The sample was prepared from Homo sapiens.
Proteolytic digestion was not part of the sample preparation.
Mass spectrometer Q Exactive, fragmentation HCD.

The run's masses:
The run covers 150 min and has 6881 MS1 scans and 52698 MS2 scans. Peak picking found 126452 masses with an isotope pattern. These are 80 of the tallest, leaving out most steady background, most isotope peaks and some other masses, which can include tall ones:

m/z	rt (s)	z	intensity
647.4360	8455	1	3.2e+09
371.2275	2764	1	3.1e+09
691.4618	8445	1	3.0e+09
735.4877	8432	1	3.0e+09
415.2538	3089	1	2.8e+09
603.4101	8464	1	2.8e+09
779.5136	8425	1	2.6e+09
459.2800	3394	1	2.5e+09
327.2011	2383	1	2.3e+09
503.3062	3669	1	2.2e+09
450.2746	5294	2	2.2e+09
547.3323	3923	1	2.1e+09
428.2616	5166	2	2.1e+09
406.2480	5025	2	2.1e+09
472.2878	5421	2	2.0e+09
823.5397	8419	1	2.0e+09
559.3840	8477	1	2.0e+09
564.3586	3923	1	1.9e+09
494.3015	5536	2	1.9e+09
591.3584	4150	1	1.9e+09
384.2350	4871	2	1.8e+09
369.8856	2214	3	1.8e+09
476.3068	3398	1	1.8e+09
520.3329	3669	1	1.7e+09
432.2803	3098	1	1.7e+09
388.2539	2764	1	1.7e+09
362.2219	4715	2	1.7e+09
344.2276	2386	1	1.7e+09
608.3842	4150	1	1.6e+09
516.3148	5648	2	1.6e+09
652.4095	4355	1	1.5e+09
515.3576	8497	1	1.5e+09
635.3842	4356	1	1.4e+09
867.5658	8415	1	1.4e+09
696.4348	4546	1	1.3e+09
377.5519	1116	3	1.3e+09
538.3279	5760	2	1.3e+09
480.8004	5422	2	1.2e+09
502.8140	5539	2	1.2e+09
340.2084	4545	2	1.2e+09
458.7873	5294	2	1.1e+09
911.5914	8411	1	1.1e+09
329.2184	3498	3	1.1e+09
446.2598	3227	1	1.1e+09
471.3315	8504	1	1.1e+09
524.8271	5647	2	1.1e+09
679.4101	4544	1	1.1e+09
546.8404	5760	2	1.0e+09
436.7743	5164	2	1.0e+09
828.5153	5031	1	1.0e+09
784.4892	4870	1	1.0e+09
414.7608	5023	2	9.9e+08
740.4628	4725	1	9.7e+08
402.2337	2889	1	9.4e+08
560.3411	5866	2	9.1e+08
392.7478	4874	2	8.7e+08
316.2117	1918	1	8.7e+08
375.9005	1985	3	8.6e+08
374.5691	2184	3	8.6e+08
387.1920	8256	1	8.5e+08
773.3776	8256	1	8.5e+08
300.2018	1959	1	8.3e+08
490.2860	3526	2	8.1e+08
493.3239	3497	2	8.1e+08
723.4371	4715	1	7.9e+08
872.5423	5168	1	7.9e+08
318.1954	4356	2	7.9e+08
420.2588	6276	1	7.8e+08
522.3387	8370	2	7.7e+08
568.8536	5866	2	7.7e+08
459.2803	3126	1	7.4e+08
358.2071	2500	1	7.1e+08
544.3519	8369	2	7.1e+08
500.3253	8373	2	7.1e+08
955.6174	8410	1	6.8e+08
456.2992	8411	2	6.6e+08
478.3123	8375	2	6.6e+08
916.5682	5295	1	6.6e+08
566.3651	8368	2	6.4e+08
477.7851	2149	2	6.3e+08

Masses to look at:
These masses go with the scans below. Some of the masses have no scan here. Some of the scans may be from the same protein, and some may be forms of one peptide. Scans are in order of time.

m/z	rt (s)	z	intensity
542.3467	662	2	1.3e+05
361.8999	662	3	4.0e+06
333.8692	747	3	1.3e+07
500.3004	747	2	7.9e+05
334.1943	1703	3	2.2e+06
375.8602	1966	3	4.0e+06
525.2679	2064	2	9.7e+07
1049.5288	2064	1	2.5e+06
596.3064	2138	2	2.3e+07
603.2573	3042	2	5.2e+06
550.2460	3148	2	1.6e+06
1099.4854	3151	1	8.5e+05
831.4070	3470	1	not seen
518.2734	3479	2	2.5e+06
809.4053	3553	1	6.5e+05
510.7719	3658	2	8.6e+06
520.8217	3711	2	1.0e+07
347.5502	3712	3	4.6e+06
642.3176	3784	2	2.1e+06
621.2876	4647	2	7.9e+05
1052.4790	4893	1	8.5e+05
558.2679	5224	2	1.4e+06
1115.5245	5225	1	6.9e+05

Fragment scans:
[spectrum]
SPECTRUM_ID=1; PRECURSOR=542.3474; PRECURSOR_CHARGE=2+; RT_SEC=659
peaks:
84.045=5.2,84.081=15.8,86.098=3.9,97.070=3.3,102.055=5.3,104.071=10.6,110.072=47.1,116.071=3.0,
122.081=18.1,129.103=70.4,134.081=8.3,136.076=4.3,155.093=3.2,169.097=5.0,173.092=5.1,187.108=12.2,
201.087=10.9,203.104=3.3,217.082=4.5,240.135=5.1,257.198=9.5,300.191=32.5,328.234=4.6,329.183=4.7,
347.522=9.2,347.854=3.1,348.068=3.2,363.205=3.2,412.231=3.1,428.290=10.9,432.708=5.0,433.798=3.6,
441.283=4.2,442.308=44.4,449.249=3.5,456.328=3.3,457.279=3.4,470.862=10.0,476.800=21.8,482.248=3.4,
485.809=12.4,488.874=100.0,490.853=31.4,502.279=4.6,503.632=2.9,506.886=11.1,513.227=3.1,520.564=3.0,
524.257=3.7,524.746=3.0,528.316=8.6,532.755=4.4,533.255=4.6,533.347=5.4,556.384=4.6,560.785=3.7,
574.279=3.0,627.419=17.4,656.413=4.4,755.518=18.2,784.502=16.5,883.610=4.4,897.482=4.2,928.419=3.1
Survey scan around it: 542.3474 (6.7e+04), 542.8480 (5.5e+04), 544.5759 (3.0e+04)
Best candidate: AEKKAKKPAL
Confidence in the match: 99%
Protein: Elongation factor 1-delta (EEF1D, P29692)
Labelled peaks:
* 84.045 = imm. E-H2O
* 84.081 = imm. K-NH3
* 86.098 = imm. L/I
* 102.055 = imm. E
* 173.092 = a2
* 201.087 = b2
* 300.191 = y3
* 328.234 = internal KKA
* 329.183 = b3
* 428.290 = y4
* 433.798 = y8-NH3^2
* 441.283 = b8^2
* 442.308 = y8^2
* 456.328 = internal KKAK
* 457.279 = b4
* 476.800 = b9^2
* 528.316 = b5
* 533.347 = prec-H2O^2
* 556.384 = y5
* 627.419 = y6
* 656.413 = b6
* 755.518 = y7
* 784.502 = b7
* 883.610 = y8

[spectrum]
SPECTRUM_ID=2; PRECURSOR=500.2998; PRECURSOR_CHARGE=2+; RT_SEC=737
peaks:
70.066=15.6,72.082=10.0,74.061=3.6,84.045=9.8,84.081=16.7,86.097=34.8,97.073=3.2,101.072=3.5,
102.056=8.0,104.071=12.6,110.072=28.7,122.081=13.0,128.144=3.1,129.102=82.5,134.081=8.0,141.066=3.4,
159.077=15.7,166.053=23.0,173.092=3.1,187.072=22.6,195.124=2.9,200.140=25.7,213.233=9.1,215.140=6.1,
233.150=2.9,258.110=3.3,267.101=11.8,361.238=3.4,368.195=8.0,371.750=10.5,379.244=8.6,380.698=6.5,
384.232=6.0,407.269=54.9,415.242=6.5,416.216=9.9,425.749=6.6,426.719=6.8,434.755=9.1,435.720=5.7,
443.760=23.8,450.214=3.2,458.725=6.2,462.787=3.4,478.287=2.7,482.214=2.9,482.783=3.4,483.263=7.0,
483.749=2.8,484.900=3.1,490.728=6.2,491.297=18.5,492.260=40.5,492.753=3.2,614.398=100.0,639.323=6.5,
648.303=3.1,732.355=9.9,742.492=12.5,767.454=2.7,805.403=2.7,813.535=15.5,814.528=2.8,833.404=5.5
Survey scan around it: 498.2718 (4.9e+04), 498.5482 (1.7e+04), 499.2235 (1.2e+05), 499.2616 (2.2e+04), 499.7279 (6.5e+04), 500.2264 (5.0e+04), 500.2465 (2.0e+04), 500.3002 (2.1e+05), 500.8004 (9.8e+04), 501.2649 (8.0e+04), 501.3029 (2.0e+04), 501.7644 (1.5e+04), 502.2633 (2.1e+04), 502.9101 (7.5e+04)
Best candidate: GEAKPRKTL
Confidence in the match: 99%
Protein: WASH complex subunit 2A (WASHC2A, Q641Q2) (or a close relative)
Labelled peaks:
* 70.066 = imm. P
* 74.061 = imm. T
* 84.045 = imm. E-H2O
* 84.081 = imm. K-NH3
* 86.097 = imm. L/I
* 102.056 = imm. E
* 159.077 = a2
* 187.072 = b2
* 200.140 = internal AK
* 215.140 = y2-H2O
* 233.150 = y2
* 258.110 = b3
* 361.238 = y3
* 368.195 = b4-H2O
* 371.750 = y6^2
* 384.232 = b7^2
* 407.269 = y7^2
* 425.749 = b8-H2O^2
* 434.755 = b8^2
* 462.787 = y8-H2O^2
* 483.263 = b5
* 491.297 = prec-H2O^2
* 614.398 = y5
* 742.492 = y6
* 767.454 = b7
* 813.535 = y7

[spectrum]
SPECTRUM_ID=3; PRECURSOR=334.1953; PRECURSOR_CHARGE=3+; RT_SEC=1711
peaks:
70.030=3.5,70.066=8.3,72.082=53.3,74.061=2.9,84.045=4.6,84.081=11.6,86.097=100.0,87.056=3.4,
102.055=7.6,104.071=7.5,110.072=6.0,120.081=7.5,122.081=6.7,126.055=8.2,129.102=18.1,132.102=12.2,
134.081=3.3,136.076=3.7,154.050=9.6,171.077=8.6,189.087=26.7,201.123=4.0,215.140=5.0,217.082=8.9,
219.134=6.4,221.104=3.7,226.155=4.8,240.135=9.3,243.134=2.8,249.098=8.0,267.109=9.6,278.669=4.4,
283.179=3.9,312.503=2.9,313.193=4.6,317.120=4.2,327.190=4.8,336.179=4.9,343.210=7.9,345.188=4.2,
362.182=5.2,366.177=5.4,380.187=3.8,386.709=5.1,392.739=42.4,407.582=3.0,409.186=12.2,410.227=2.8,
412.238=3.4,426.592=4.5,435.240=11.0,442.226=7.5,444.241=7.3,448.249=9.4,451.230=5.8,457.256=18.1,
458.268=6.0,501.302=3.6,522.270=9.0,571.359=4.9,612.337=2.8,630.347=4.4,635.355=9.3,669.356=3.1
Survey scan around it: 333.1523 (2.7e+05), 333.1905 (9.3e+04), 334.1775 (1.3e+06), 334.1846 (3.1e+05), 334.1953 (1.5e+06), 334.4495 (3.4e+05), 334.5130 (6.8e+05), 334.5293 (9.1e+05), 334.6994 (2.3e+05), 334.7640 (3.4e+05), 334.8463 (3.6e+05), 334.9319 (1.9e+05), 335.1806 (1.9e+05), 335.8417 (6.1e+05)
Best candidate: LEKEGPKSL
Confidence in the match: 99%
Protein: Solute carrier family 25 member 33 (SLC25A33, Q9BSK2)
Labelled peaks:
* 70.066 = imm. P
* 84.045 = imm. E-H2O
* 84.081 = imm. K-NH3
* 86.097 = imm. L/I
* 102.055 = imm. E
* 132.102 = y1
* 201.123 = y2-H2O
* 215.140 = a2
* 219.134 = y2
* 243.134 = b2
* 283.179 = internal GPK
* 435.240 = b8^2
* 444.241 = y8^2
* 501.302 = y5
* 612.337 = y6-H2O
* 630.347 = y6

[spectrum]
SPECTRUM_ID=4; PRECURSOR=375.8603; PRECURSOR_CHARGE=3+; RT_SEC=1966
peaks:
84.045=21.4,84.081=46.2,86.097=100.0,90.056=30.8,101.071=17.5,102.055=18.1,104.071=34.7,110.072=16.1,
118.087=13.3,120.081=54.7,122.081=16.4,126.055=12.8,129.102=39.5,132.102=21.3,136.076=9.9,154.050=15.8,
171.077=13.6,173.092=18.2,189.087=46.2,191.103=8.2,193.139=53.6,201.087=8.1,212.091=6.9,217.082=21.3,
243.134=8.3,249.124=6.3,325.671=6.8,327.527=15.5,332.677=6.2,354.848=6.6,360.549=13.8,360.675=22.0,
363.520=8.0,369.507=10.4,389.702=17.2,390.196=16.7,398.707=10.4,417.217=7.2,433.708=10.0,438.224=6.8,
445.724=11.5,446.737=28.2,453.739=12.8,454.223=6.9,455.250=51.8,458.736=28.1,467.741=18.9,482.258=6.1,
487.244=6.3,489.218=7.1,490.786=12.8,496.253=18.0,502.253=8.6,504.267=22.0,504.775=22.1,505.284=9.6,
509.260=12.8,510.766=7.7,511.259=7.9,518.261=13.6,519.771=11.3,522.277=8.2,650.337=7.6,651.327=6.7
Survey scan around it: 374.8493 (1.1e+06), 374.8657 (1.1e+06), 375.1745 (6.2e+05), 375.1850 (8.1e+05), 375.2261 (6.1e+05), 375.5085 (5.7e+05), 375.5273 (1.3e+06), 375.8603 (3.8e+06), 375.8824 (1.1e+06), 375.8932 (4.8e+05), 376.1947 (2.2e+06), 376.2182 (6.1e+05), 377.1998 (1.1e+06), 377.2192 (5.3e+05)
Best candidate: SELDRHQQL
Confidence in the match: 99%
Protein: RWD domain-containing protein 2A (RWDD2A, Q9UIY3)
Labelled peaks:
* 84.045 = imm. E-H2O
* 86.097 = imm. L/I
* 101.071 = imm. Q
* 102.055 = imm. E
* 110.072 = imm. H
* 132.102 = y1
* 189.087 = a2
* 217.082 = b2
* 243.134 = y2-NH3
* 332.677 = y5-NH3^2
* 360.675 = b6-H2O^2
* 389.702 = y6-H2O^2
* 390.196 = y6-NH3^2
* 398.707 = y6^2
* 433.708 = b7^2
* 446.737 = y7-NH3^2
* 455.250 = y7^2
* 510.766 = y8-H2O^2
* 511.259 = y8-NH3^2
* 519.771 = y8^2
* 522.277 = internal LDRH

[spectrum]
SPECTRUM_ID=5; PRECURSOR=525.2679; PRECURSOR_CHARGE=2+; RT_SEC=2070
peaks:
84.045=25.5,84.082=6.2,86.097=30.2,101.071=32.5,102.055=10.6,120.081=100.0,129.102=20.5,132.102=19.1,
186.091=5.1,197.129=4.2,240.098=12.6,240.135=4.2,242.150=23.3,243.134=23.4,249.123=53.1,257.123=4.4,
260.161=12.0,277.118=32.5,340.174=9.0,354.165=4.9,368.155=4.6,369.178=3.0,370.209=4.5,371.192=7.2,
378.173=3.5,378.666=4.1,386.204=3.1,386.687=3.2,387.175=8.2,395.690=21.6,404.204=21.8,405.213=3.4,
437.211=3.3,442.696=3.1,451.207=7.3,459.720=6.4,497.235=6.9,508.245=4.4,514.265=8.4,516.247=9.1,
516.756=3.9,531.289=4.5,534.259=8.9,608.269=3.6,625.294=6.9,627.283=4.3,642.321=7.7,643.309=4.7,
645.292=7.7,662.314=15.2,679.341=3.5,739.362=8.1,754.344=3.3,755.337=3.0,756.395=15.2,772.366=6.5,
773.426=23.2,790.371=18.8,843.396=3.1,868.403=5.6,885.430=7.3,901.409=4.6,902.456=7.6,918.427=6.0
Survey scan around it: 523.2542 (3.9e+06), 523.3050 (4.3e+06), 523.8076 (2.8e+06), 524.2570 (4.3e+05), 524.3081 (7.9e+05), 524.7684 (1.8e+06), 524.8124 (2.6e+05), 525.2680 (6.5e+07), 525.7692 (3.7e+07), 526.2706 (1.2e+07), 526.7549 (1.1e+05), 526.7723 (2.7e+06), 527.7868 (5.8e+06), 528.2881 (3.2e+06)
Best candidate: FEKEQQQL
Confidence in the match: 99%
Protein: Integrin beta-7 (ITGB7, P26010)
Labelled peaks:
* 84.045 = imm. E-H2O
* 84.082 = imm. K-NH3
* 86.097 = imm. L/I
* 101.071 = imm. Q
* 102.055 = imm. E
* 120.081 = imm. F
* 132.102 = y1
* 242.150 = y2-H2O
* 243.134 = y2-NH3
* 249.123 = a2
* 257.123 = internal QQ
* 260.161 = y2
* 277.118 = b2
* 370.209 = y3-H2O
* 371.192 = y3-NH3
* 386.204 = internal KEQ
* 386.687 = b6-H2O^2
* 387.175 = b6-NH3^2
* 395.690 = b6^2
* 405.213 = b3
* 451.207 = b7-NH3^2
* 459.720 = b7^2
* 514.265 = internal KEQQ
* 516.247 = b4-H2O
* 516.756 = prec-NH3^2
* 534.259 = b4
* 645.292 = b5-NH3
* 662.314 = b5
* 756.395 = y6-NH3
* 772.366 = b6-H2O
* 790.371 = b6
* 885.430 = y7-NH3
* 901.409 = b7-NH3
* 902.456 = y7
* 918.427 = b7

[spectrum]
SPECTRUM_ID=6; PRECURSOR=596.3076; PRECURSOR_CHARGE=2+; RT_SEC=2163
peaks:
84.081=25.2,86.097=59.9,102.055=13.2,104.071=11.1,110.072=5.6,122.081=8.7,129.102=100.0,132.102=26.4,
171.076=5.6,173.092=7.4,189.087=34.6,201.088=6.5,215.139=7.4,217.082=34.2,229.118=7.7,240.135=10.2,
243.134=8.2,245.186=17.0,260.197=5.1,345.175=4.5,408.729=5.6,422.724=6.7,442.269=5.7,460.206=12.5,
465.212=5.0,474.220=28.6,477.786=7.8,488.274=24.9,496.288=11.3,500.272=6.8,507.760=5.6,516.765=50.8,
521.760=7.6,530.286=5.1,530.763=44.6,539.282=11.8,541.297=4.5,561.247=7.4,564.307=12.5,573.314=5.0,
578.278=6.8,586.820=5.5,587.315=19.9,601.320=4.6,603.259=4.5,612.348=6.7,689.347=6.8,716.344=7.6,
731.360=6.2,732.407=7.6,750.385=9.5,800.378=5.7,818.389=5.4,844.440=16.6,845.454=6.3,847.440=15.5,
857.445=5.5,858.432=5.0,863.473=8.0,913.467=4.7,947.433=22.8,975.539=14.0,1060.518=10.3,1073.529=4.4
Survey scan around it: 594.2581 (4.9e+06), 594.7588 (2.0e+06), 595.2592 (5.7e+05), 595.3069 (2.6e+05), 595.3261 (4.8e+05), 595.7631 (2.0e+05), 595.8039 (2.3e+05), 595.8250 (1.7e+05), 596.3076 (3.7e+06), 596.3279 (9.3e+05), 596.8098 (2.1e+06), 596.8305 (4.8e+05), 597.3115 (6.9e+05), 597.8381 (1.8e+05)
Best candidate: SEKDTKEEIL
Confidence in the match: 99%
Protein: Centrin-1 (CETN1, Q12798) (or a close relative)
Labelled peaks:
* 84.081 = imm. K-NH3
* 86.097 = imm. L/I
* 102.055 = imm. E
* 132.102 = y1
* 189.087 = a2
* 215.139 = internal EI-CO
* 217.082 = b2
* 243.134 = internal EI
* 245.186 = y2
* 345.175 = b3
* 460.206 = b4
* 465.212 = b8-H2O^2
* 474.220 = b8^2
* 488.274 = y8^2
* 500.272 = internal KEEI
* 521.760 = b9-H2O^2
* 530.763 = b9^2
* 561.247 = b5
* 689.347 = b6
* 732.407 = y6
* 800.378 = b7-H2O
* 818.389 = b7
* 847.440 = y7
* 947.433 = b8
* 975.539 = y8
* 1060.518 = b9

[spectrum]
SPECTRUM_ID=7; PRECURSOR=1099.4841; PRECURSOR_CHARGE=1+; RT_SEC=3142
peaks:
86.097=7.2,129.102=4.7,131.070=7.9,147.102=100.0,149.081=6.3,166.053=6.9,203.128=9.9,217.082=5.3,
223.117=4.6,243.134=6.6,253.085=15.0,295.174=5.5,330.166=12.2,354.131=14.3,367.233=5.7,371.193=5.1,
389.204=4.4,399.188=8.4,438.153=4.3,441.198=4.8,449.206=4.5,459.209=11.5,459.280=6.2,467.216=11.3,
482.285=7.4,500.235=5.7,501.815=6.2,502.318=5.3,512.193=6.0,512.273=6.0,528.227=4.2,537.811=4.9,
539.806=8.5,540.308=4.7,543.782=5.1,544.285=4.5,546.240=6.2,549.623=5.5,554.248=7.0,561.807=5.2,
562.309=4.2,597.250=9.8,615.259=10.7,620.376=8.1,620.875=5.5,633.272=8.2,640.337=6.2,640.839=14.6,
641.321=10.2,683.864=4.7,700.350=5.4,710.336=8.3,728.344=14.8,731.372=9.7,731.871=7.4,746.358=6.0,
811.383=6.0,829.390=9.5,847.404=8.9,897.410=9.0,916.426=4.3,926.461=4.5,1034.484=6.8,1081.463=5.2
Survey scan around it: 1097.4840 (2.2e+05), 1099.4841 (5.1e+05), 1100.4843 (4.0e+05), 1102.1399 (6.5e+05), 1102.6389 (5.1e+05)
Best candidate: SELESSLTSM[+15.9949]
Confidence in the match: 99%
Protein: Forkhead box protein J3 (FOXJ3, Q9UPW0)
Labelled peaks:
* 86.097 = imm. L/I
* 166.053 = y1
* 217.082 = b2
* 253.085 = y2
* 330.166 = b3
* 354.131 = y3
* 389.204 = internal SSLT
* 449.206 = y4-H2O
* 459.209 = b4
* 467.216 = y4
* 528.227 = b5-H2O
* 546.240 = b5
* 554.248 = y5
* 615.259 = b6-H2O
* 633.272 = b6
* 728.344 = b7-H2O
* 746.358 = b7
* 829.390 = b8-H2O
* 847.404 = b8
* 916.426 = b9-H2O
* 1081.463 = prec-H2O

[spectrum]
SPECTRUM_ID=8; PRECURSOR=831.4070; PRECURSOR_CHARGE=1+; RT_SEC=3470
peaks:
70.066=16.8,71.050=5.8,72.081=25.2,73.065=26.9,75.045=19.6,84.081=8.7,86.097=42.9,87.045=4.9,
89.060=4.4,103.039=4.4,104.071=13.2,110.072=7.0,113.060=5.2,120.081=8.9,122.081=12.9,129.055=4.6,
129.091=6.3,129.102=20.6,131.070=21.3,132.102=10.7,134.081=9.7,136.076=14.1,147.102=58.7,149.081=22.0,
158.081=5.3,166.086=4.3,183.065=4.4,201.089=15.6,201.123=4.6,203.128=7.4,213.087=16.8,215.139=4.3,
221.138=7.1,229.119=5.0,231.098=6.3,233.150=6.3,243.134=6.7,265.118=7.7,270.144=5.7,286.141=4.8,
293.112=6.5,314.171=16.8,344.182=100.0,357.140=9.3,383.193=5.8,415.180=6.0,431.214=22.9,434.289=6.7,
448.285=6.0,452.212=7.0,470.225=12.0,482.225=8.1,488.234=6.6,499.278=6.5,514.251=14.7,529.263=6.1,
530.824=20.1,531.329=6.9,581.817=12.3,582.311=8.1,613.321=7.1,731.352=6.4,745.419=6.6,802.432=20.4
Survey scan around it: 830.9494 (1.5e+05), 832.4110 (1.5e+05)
Best candidate: AELSSPDL
Confidence in the match: 99%
Protein: Integrin beta-7 (ITGB7, P26010)
Labelled peaks:
* 70.066 = imm. P
* 86.097 = imm. L/I
* 132.102 = y1
* 201.089 = b2
* 229.119 = y2-H2O
* 314.171 = b3
* 344.182 = y3
* 383.193 = b4-H2O
* 431.214 = y4
* 470.225 = b5-H2O
* 488.234 = b5
* 613.321 = y6-H2O

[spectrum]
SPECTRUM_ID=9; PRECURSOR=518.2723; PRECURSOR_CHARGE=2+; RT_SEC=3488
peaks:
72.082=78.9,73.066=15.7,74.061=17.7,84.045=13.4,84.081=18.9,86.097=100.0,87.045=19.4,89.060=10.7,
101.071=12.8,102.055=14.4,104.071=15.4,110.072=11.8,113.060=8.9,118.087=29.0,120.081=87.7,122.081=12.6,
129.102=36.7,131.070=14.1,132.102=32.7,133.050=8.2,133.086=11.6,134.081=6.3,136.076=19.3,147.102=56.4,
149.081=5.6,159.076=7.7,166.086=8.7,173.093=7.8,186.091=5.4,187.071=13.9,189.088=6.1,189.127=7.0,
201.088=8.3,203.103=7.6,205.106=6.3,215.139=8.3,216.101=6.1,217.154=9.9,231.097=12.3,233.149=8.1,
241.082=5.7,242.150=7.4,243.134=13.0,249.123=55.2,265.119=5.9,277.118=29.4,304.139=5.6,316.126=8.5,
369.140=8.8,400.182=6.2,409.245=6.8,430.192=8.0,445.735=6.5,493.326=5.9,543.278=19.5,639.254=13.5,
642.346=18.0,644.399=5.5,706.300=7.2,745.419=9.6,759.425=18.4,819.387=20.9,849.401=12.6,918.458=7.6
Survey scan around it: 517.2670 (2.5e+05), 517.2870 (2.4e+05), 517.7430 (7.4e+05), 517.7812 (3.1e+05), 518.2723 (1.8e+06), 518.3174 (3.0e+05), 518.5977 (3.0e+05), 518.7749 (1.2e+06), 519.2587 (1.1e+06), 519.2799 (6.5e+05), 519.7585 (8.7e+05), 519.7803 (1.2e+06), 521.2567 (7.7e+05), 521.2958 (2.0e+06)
Best candidate: FEDGEKIVV
Confidence in the match: 99%
Protein: cAMP-dependent protein kinase type I-beta regulatory subunit (PRKAR1B, P31321)
Labelled peaks:
* 72.082 = imm. V
* 84.045 = imm. E-H2O
* 84.081 = imm. K-NH3
* 86.097 = imm. L/I
* 102.055 = imm. E
* 118.087 = y1
* 120.081 = imm. F
* 159.076 = internal GE-CO
* 187.071 = internal GE
* 217.154 = y2
* 249.123 = a2
* 277.118 = b2
* 430.192 = internal DGEK
* 644.399 = y6
* 706.300 = b6
* 759.425 = y7
* 819.387 = b7
* 918.458 = b8

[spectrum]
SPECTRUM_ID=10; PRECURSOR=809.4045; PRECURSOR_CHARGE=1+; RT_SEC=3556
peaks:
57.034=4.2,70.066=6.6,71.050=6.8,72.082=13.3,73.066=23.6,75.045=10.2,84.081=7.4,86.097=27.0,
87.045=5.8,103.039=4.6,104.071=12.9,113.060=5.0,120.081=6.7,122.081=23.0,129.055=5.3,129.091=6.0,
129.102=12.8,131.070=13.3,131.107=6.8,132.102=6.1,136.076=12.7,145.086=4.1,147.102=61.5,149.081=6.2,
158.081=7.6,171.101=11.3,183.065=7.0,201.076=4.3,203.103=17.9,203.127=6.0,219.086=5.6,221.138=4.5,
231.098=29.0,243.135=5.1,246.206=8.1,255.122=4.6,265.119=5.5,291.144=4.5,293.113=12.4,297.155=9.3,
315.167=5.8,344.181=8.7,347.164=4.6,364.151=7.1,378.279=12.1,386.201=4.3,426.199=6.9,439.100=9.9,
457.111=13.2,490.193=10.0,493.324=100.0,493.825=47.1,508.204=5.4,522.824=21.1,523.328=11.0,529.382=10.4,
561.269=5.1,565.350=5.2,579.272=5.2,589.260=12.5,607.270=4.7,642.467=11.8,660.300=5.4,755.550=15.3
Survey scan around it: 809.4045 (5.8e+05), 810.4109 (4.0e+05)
Best candidate: YEAGSVAL
Confidence in the match: 99%
Protein: Dipeptidyl peptidase 9 (DPP9, Q86TI2)
Labelled peaks:
* 72.082 = imm. V
* 86.097 = imm. L/I
* 132.102 = y1
* 136.076 = imm. Y
* 265.119 = a2
* 293.113 = b2
* 364.151 = b3
* 490.193 = b5-H2O
* 508.204 = b5
* 589.260 = b6-H2O
* 607.270 = b6
* 660.300 = b7-H2O

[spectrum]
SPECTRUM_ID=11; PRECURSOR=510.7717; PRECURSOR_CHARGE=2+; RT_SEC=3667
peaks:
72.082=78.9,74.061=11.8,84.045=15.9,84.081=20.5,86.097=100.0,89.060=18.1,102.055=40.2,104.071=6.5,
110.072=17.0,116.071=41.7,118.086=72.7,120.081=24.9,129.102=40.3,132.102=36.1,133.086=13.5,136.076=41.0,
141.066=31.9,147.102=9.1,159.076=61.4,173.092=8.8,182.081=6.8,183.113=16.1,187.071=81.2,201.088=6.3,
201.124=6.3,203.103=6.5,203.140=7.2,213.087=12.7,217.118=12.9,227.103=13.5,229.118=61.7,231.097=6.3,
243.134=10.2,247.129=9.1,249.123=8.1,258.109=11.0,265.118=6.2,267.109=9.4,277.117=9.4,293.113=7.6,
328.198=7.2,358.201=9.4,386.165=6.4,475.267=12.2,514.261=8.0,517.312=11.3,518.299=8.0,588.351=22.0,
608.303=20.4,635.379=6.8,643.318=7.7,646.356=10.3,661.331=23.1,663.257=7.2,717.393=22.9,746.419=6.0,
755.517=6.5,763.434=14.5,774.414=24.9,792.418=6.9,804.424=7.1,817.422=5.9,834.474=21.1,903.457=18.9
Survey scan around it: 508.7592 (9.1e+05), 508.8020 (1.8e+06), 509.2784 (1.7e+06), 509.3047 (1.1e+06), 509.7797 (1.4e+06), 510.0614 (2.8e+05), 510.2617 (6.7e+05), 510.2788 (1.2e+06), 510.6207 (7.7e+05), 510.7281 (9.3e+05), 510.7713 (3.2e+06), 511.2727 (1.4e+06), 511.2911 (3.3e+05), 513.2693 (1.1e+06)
Best candidate: GEAGAKFIEV
Confidence in the match: 99%
Protein: Patatin-like phospholipase domain-containing protein 2 (PNPLA2, Q96AD5)
Labelled peaks:
* 72.082 = imm. V
* 84.045 = imm. E-H2O
* 84.081 = imm. K-NH3
* 86.097 = imm. L/I
* 102.055 = imm. E
* 118.086 = y1
* 120.081 = imm. F
* 159.076 = a2
* 173.092 = internal EA-CO
* 187.071 = b2
* 201.088 = internal EA
* 229.118 = y2-H2O
* 243.134 = internal IE
* 247.129 = y2
* 249.123 = b6-NH3^2
* 258.109 = b3
* 328.198 = internal AGAK
* 386.165 = b5
* 514.261 = b6
* 518.299 = internal KFIE
* 635.379 = y5
* 643.318 = b7-H2O
* 661.331 = b7
* 746.419 = a8
* 763.434 = y7
* 774.414 = b8
* 834.474 = y8
* 903.457 = b9

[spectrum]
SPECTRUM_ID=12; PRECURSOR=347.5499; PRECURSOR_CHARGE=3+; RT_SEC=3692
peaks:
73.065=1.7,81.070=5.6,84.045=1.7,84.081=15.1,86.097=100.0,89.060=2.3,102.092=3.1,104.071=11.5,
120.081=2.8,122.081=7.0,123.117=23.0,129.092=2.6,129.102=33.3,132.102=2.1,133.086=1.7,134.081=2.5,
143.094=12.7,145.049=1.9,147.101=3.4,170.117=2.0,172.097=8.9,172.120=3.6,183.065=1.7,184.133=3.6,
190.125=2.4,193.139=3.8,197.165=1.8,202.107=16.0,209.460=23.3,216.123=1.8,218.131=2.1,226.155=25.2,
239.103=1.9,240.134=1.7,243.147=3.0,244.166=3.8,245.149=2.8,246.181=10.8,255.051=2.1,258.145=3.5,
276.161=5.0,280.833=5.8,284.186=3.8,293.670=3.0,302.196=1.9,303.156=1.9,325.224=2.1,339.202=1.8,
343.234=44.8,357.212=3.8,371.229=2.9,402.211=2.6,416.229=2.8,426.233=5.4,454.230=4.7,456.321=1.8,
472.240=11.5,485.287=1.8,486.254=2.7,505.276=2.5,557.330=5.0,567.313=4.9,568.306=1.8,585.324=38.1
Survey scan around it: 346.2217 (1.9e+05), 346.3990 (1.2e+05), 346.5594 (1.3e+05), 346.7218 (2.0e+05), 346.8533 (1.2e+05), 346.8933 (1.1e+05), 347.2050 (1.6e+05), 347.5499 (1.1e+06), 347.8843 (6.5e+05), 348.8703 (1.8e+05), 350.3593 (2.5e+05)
Best candidate: KEVDLIPKV
Confidence in the match: 99%
Protein: WASH complex subunit 2A (WASHC2A, Q641Q2) (or a close relative)
Labelled peaks:
* 84.045 = imm. E-H2O
* 84.081 = imm. K-NH3
* 86.097 = imm. L/I
* 172.120 = y3^2
* 226.155 = internal PK
* 240.134 = b2-H2O
* 246.181 = y2
* 258.145 = b2
* 325.224 = y3-H2O
* 339.202 = b3-H2O
* 343.234 = y3
* 357.212 = b3
* 454.230 = b4-H2O
* 456.321 = y4
* 472.240 = b4
* 557.330 = a5
* 567.313 = b5-H2O
* 585.324 = b5

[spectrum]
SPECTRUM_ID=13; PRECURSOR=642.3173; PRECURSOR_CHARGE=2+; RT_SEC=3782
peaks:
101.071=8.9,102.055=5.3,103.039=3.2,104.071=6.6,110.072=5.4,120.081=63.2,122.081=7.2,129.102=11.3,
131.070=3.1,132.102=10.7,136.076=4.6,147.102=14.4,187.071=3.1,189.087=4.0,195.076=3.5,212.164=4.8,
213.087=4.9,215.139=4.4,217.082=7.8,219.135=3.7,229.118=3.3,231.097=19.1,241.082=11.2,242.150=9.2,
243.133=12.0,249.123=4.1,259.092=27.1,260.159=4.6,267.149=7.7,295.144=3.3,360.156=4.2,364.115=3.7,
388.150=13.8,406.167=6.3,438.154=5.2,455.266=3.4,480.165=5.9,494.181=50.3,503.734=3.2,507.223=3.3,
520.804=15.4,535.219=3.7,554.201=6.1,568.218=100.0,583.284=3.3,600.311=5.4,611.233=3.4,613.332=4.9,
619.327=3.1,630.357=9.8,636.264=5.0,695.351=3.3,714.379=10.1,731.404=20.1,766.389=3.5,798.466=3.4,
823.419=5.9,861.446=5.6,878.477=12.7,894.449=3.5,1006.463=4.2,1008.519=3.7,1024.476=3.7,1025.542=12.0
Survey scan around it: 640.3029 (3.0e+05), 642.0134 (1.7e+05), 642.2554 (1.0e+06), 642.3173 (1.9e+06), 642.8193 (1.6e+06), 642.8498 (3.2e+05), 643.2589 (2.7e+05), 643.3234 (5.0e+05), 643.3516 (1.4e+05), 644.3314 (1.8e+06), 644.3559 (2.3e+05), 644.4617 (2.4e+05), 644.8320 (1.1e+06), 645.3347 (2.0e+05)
Best candidate: EEFFTKNQQL
Confidence in the match: 99%
Protein: DNA endonuclease RBBP8 (RBBP8, Q99708)
Labelled peaks:
* 101.071 = imm. Q
* 102.055 = a1
* 120.081 = imm. F
* 132.102 = y1
* 231.097 = a2
* 241.082 = b2-H2O
* 242.150 = y2-H2O
* 243.133 = y2-NH3
* 249.123 = internal FT
* 259.092 = b2
* 260.159 = y2
* 267.149 = internal FF-CO
* 295.144 = internal FF
* 388.150 = b3-H2O
* 503.734 = b8-H2O^2
* 535.219 = b4-H2O
* 613.332 = y5-NH3
* 630.357 = y5
* 636.264 = b5-H2O
* 714.379 = y6-NH3
* 731.404 = y6
* 861.446 = y7-NH3
* 878.477 = y7
* 1006.463 = b8-H2O
* 1008.519 = y8-NH3
* 1024.476 = b8
* 1025.542 = y8

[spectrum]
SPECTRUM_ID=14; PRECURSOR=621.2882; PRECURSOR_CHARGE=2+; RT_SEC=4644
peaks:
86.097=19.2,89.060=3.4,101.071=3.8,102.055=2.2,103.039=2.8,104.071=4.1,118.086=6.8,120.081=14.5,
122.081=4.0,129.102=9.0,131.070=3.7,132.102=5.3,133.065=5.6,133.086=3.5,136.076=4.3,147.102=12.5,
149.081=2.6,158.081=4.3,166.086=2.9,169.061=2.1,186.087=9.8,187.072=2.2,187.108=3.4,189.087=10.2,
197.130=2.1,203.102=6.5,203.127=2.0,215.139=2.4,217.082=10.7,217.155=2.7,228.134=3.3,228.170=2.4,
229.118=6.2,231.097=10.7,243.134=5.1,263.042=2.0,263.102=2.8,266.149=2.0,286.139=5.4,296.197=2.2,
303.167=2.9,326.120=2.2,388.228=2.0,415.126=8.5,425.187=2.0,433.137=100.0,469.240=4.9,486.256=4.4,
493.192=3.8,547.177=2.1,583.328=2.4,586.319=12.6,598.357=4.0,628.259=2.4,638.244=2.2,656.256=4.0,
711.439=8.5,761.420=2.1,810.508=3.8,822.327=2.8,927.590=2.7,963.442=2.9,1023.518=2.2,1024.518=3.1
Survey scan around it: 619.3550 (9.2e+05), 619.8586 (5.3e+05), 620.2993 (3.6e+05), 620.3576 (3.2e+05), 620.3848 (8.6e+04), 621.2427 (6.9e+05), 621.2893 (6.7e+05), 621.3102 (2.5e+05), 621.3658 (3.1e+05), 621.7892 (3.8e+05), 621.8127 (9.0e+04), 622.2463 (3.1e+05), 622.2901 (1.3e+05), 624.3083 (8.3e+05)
Best candidate: TEFDYPSVGQV
Confidence in the match: 99%
Protein: Integrin beta-7 (ITGB7, P26010)
Labelled peaks:
* 101.071 = imm. Q
* 102.055 = imm. E
* 118.086 = y1
* 120.081 = imm. F
* 136.076 = imm. Y
* 203.102 = a2
* 228.134 = y2-H2O
* 229.118 = y2-NH3
* 231.097 = b2
* 286.139 = y3-NH3
* 303.167 = y3
* 469.240 = internal PSVGQ
* 493.192 = b4
* 586.319 = y6
* 628.259 = a5
* 638.244 = b5-H2O
* 656.256 = b5
* 822.327 = b7-H2O

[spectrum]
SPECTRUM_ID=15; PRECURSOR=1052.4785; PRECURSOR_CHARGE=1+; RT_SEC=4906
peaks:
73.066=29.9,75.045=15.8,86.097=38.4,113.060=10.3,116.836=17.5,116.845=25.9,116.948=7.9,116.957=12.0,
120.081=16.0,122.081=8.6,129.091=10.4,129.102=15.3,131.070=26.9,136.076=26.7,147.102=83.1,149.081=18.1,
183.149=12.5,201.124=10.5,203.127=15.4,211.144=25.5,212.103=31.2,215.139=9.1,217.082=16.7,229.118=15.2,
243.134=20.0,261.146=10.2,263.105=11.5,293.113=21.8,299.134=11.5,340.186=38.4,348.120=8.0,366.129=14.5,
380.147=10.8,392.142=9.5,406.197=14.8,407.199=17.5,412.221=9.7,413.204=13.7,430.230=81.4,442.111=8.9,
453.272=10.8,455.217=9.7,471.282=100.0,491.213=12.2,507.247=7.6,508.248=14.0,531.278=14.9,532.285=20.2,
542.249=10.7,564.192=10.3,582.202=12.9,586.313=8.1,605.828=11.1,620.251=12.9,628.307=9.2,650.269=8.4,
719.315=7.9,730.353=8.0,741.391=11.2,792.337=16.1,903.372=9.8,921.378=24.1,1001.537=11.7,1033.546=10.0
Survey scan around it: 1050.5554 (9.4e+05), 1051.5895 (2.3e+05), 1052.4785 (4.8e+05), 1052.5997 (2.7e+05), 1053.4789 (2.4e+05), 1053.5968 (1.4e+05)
Best candidate: SEYSDPLEL
Confidence in the match: 99%
Protein: Leukocyte immunoglobulin-like receptor subfamily A member 2 (LILRA2, Q8N149)
Labelled peaks:
* 86.097 = imm. L/I
* 136.076 = imm. Y
* 217.082 = b2
* 243.134 = y2-H2O
* 261.146 = y2
* 340.186 = internal PLE
* 348.120 = internal YSD-H2O
* 366.129 = internal YSD
* 380.147 = b3
* 413.204 = internal SDPL
* 453.272 = y4-H2O
* 455.217 = internal DPLE
* 471.282 = y4
* 564.192 = b5-H2O
* 582.202 = b5
* 586.313 = y5
* 792.337 = b7
* 903.372 = b8-H2O
* 921.378 = b8

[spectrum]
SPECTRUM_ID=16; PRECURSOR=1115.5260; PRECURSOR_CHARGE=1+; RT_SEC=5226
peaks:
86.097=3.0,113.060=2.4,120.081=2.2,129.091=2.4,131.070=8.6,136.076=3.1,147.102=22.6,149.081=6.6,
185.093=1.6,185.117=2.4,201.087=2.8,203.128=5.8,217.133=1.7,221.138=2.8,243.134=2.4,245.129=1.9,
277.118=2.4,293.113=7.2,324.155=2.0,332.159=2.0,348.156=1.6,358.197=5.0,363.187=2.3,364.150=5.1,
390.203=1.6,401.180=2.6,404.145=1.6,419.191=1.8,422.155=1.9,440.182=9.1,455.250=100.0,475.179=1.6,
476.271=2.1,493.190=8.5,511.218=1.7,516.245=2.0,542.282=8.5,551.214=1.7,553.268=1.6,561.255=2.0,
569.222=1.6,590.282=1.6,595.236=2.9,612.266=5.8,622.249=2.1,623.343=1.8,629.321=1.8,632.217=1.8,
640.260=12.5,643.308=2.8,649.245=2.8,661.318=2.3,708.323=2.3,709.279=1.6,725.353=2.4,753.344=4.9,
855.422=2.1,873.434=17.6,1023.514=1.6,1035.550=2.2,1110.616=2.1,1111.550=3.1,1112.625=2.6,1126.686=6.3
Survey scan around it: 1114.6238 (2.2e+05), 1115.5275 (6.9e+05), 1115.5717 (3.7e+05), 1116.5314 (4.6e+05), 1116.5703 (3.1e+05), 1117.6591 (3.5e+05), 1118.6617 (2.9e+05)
Best candidate: AEYEFISSGL
Confidence in the match: 99%
Protein: E3 ubiquitin-protein ligase MARCHF7 (MARCHF7, Q9H992)
Labelled peaks:
* 86.097 = imm. L/I
* 120.081 = imm. F
* 136.076 = imm. Y
* 201.087 = b2
* 363.187 = y4
* 364.150 = b3
* 476.271 = y5
* 493.190 = b4
* 612.266 = a5
* 622.249 = b5-H2O
* 623.343 = y6
* 640.260 = b5
* 725.353 = a6
* 753.344 = b6
Probable co-eluting peptide: IEPFSSPPEL/1 at m/z 1115.56, with b2 243.134, y3 358.197, y4 455.250, y5 542.282, b6 661.318, b8 855.422, y8 873.434

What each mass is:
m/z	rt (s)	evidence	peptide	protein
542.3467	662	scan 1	AEKKAKKPAL	EEF1D
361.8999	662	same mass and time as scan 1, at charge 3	AEKKAKKPAL	EEF1D
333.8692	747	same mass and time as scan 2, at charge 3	GEAKPRKTL	WASHC2A (or a close relative)
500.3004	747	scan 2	GEAKPRKTL	WASHC2A (or a close relative)
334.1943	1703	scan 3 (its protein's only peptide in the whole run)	LEKEGPKSL	SLC25A33 (rests on one peptide)
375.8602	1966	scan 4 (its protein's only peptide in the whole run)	SELDRHQQL	RWDD2A (rests on one peptide)
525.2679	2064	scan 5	FEKEQQQL	ITGB7
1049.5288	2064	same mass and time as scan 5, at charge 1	FEKEQQQL	ITGB7
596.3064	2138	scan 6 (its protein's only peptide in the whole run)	SEKDTKEEIL	CETN1 (or a close relative) (rests on one peptide)
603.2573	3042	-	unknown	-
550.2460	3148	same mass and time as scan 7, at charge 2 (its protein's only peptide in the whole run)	SELESSLTSM[+15.9949]	FOXJ3 (rests on one peptide)
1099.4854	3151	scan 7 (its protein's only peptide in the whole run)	SELESSLTSM[+15.9949]	FOXJ3 (rests on one peptide)
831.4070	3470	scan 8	AELSSPDL	ITGB7
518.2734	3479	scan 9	FEDGEKIVV	PRKAR1B
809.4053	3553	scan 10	YEAGSVAL	DPP9
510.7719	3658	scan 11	GEAGAKFIEV	PNPLA2
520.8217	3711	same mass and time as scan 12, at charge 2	KEVDLIPKV	WASHC2A (or a close relative)
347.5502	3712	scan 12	KEVDLIPKV	WASHC2A (or a close relative)
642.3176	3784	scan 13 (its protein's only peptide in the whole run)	EEFFTKNQQL	RBBP8 (rests on one peptide)
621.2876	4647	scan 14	TEFDYPSVGQV	ITGB7
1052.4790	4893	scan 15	SEYSDPLEL	LILRA2
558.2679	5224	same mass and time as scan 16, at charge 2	AEYEFISSGL	MARCHF7
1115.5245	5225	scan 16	AEYEFISSGL	MARCHF7

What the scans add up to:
- Scans 2 and 12: 2 peptides of WASH complex subunit 2A (WASHC2A, Q641Q2). These scans cover residues 125-133 and 315-323 of its 1341 residues. Each could also come from a close relative.
- Scans 5, 8 and 14: 3 peptides of Integrin beta-7 (ITGB7, P26010). These scans cover residues 323-333, 516-523 and 761-768 of its 798 residues.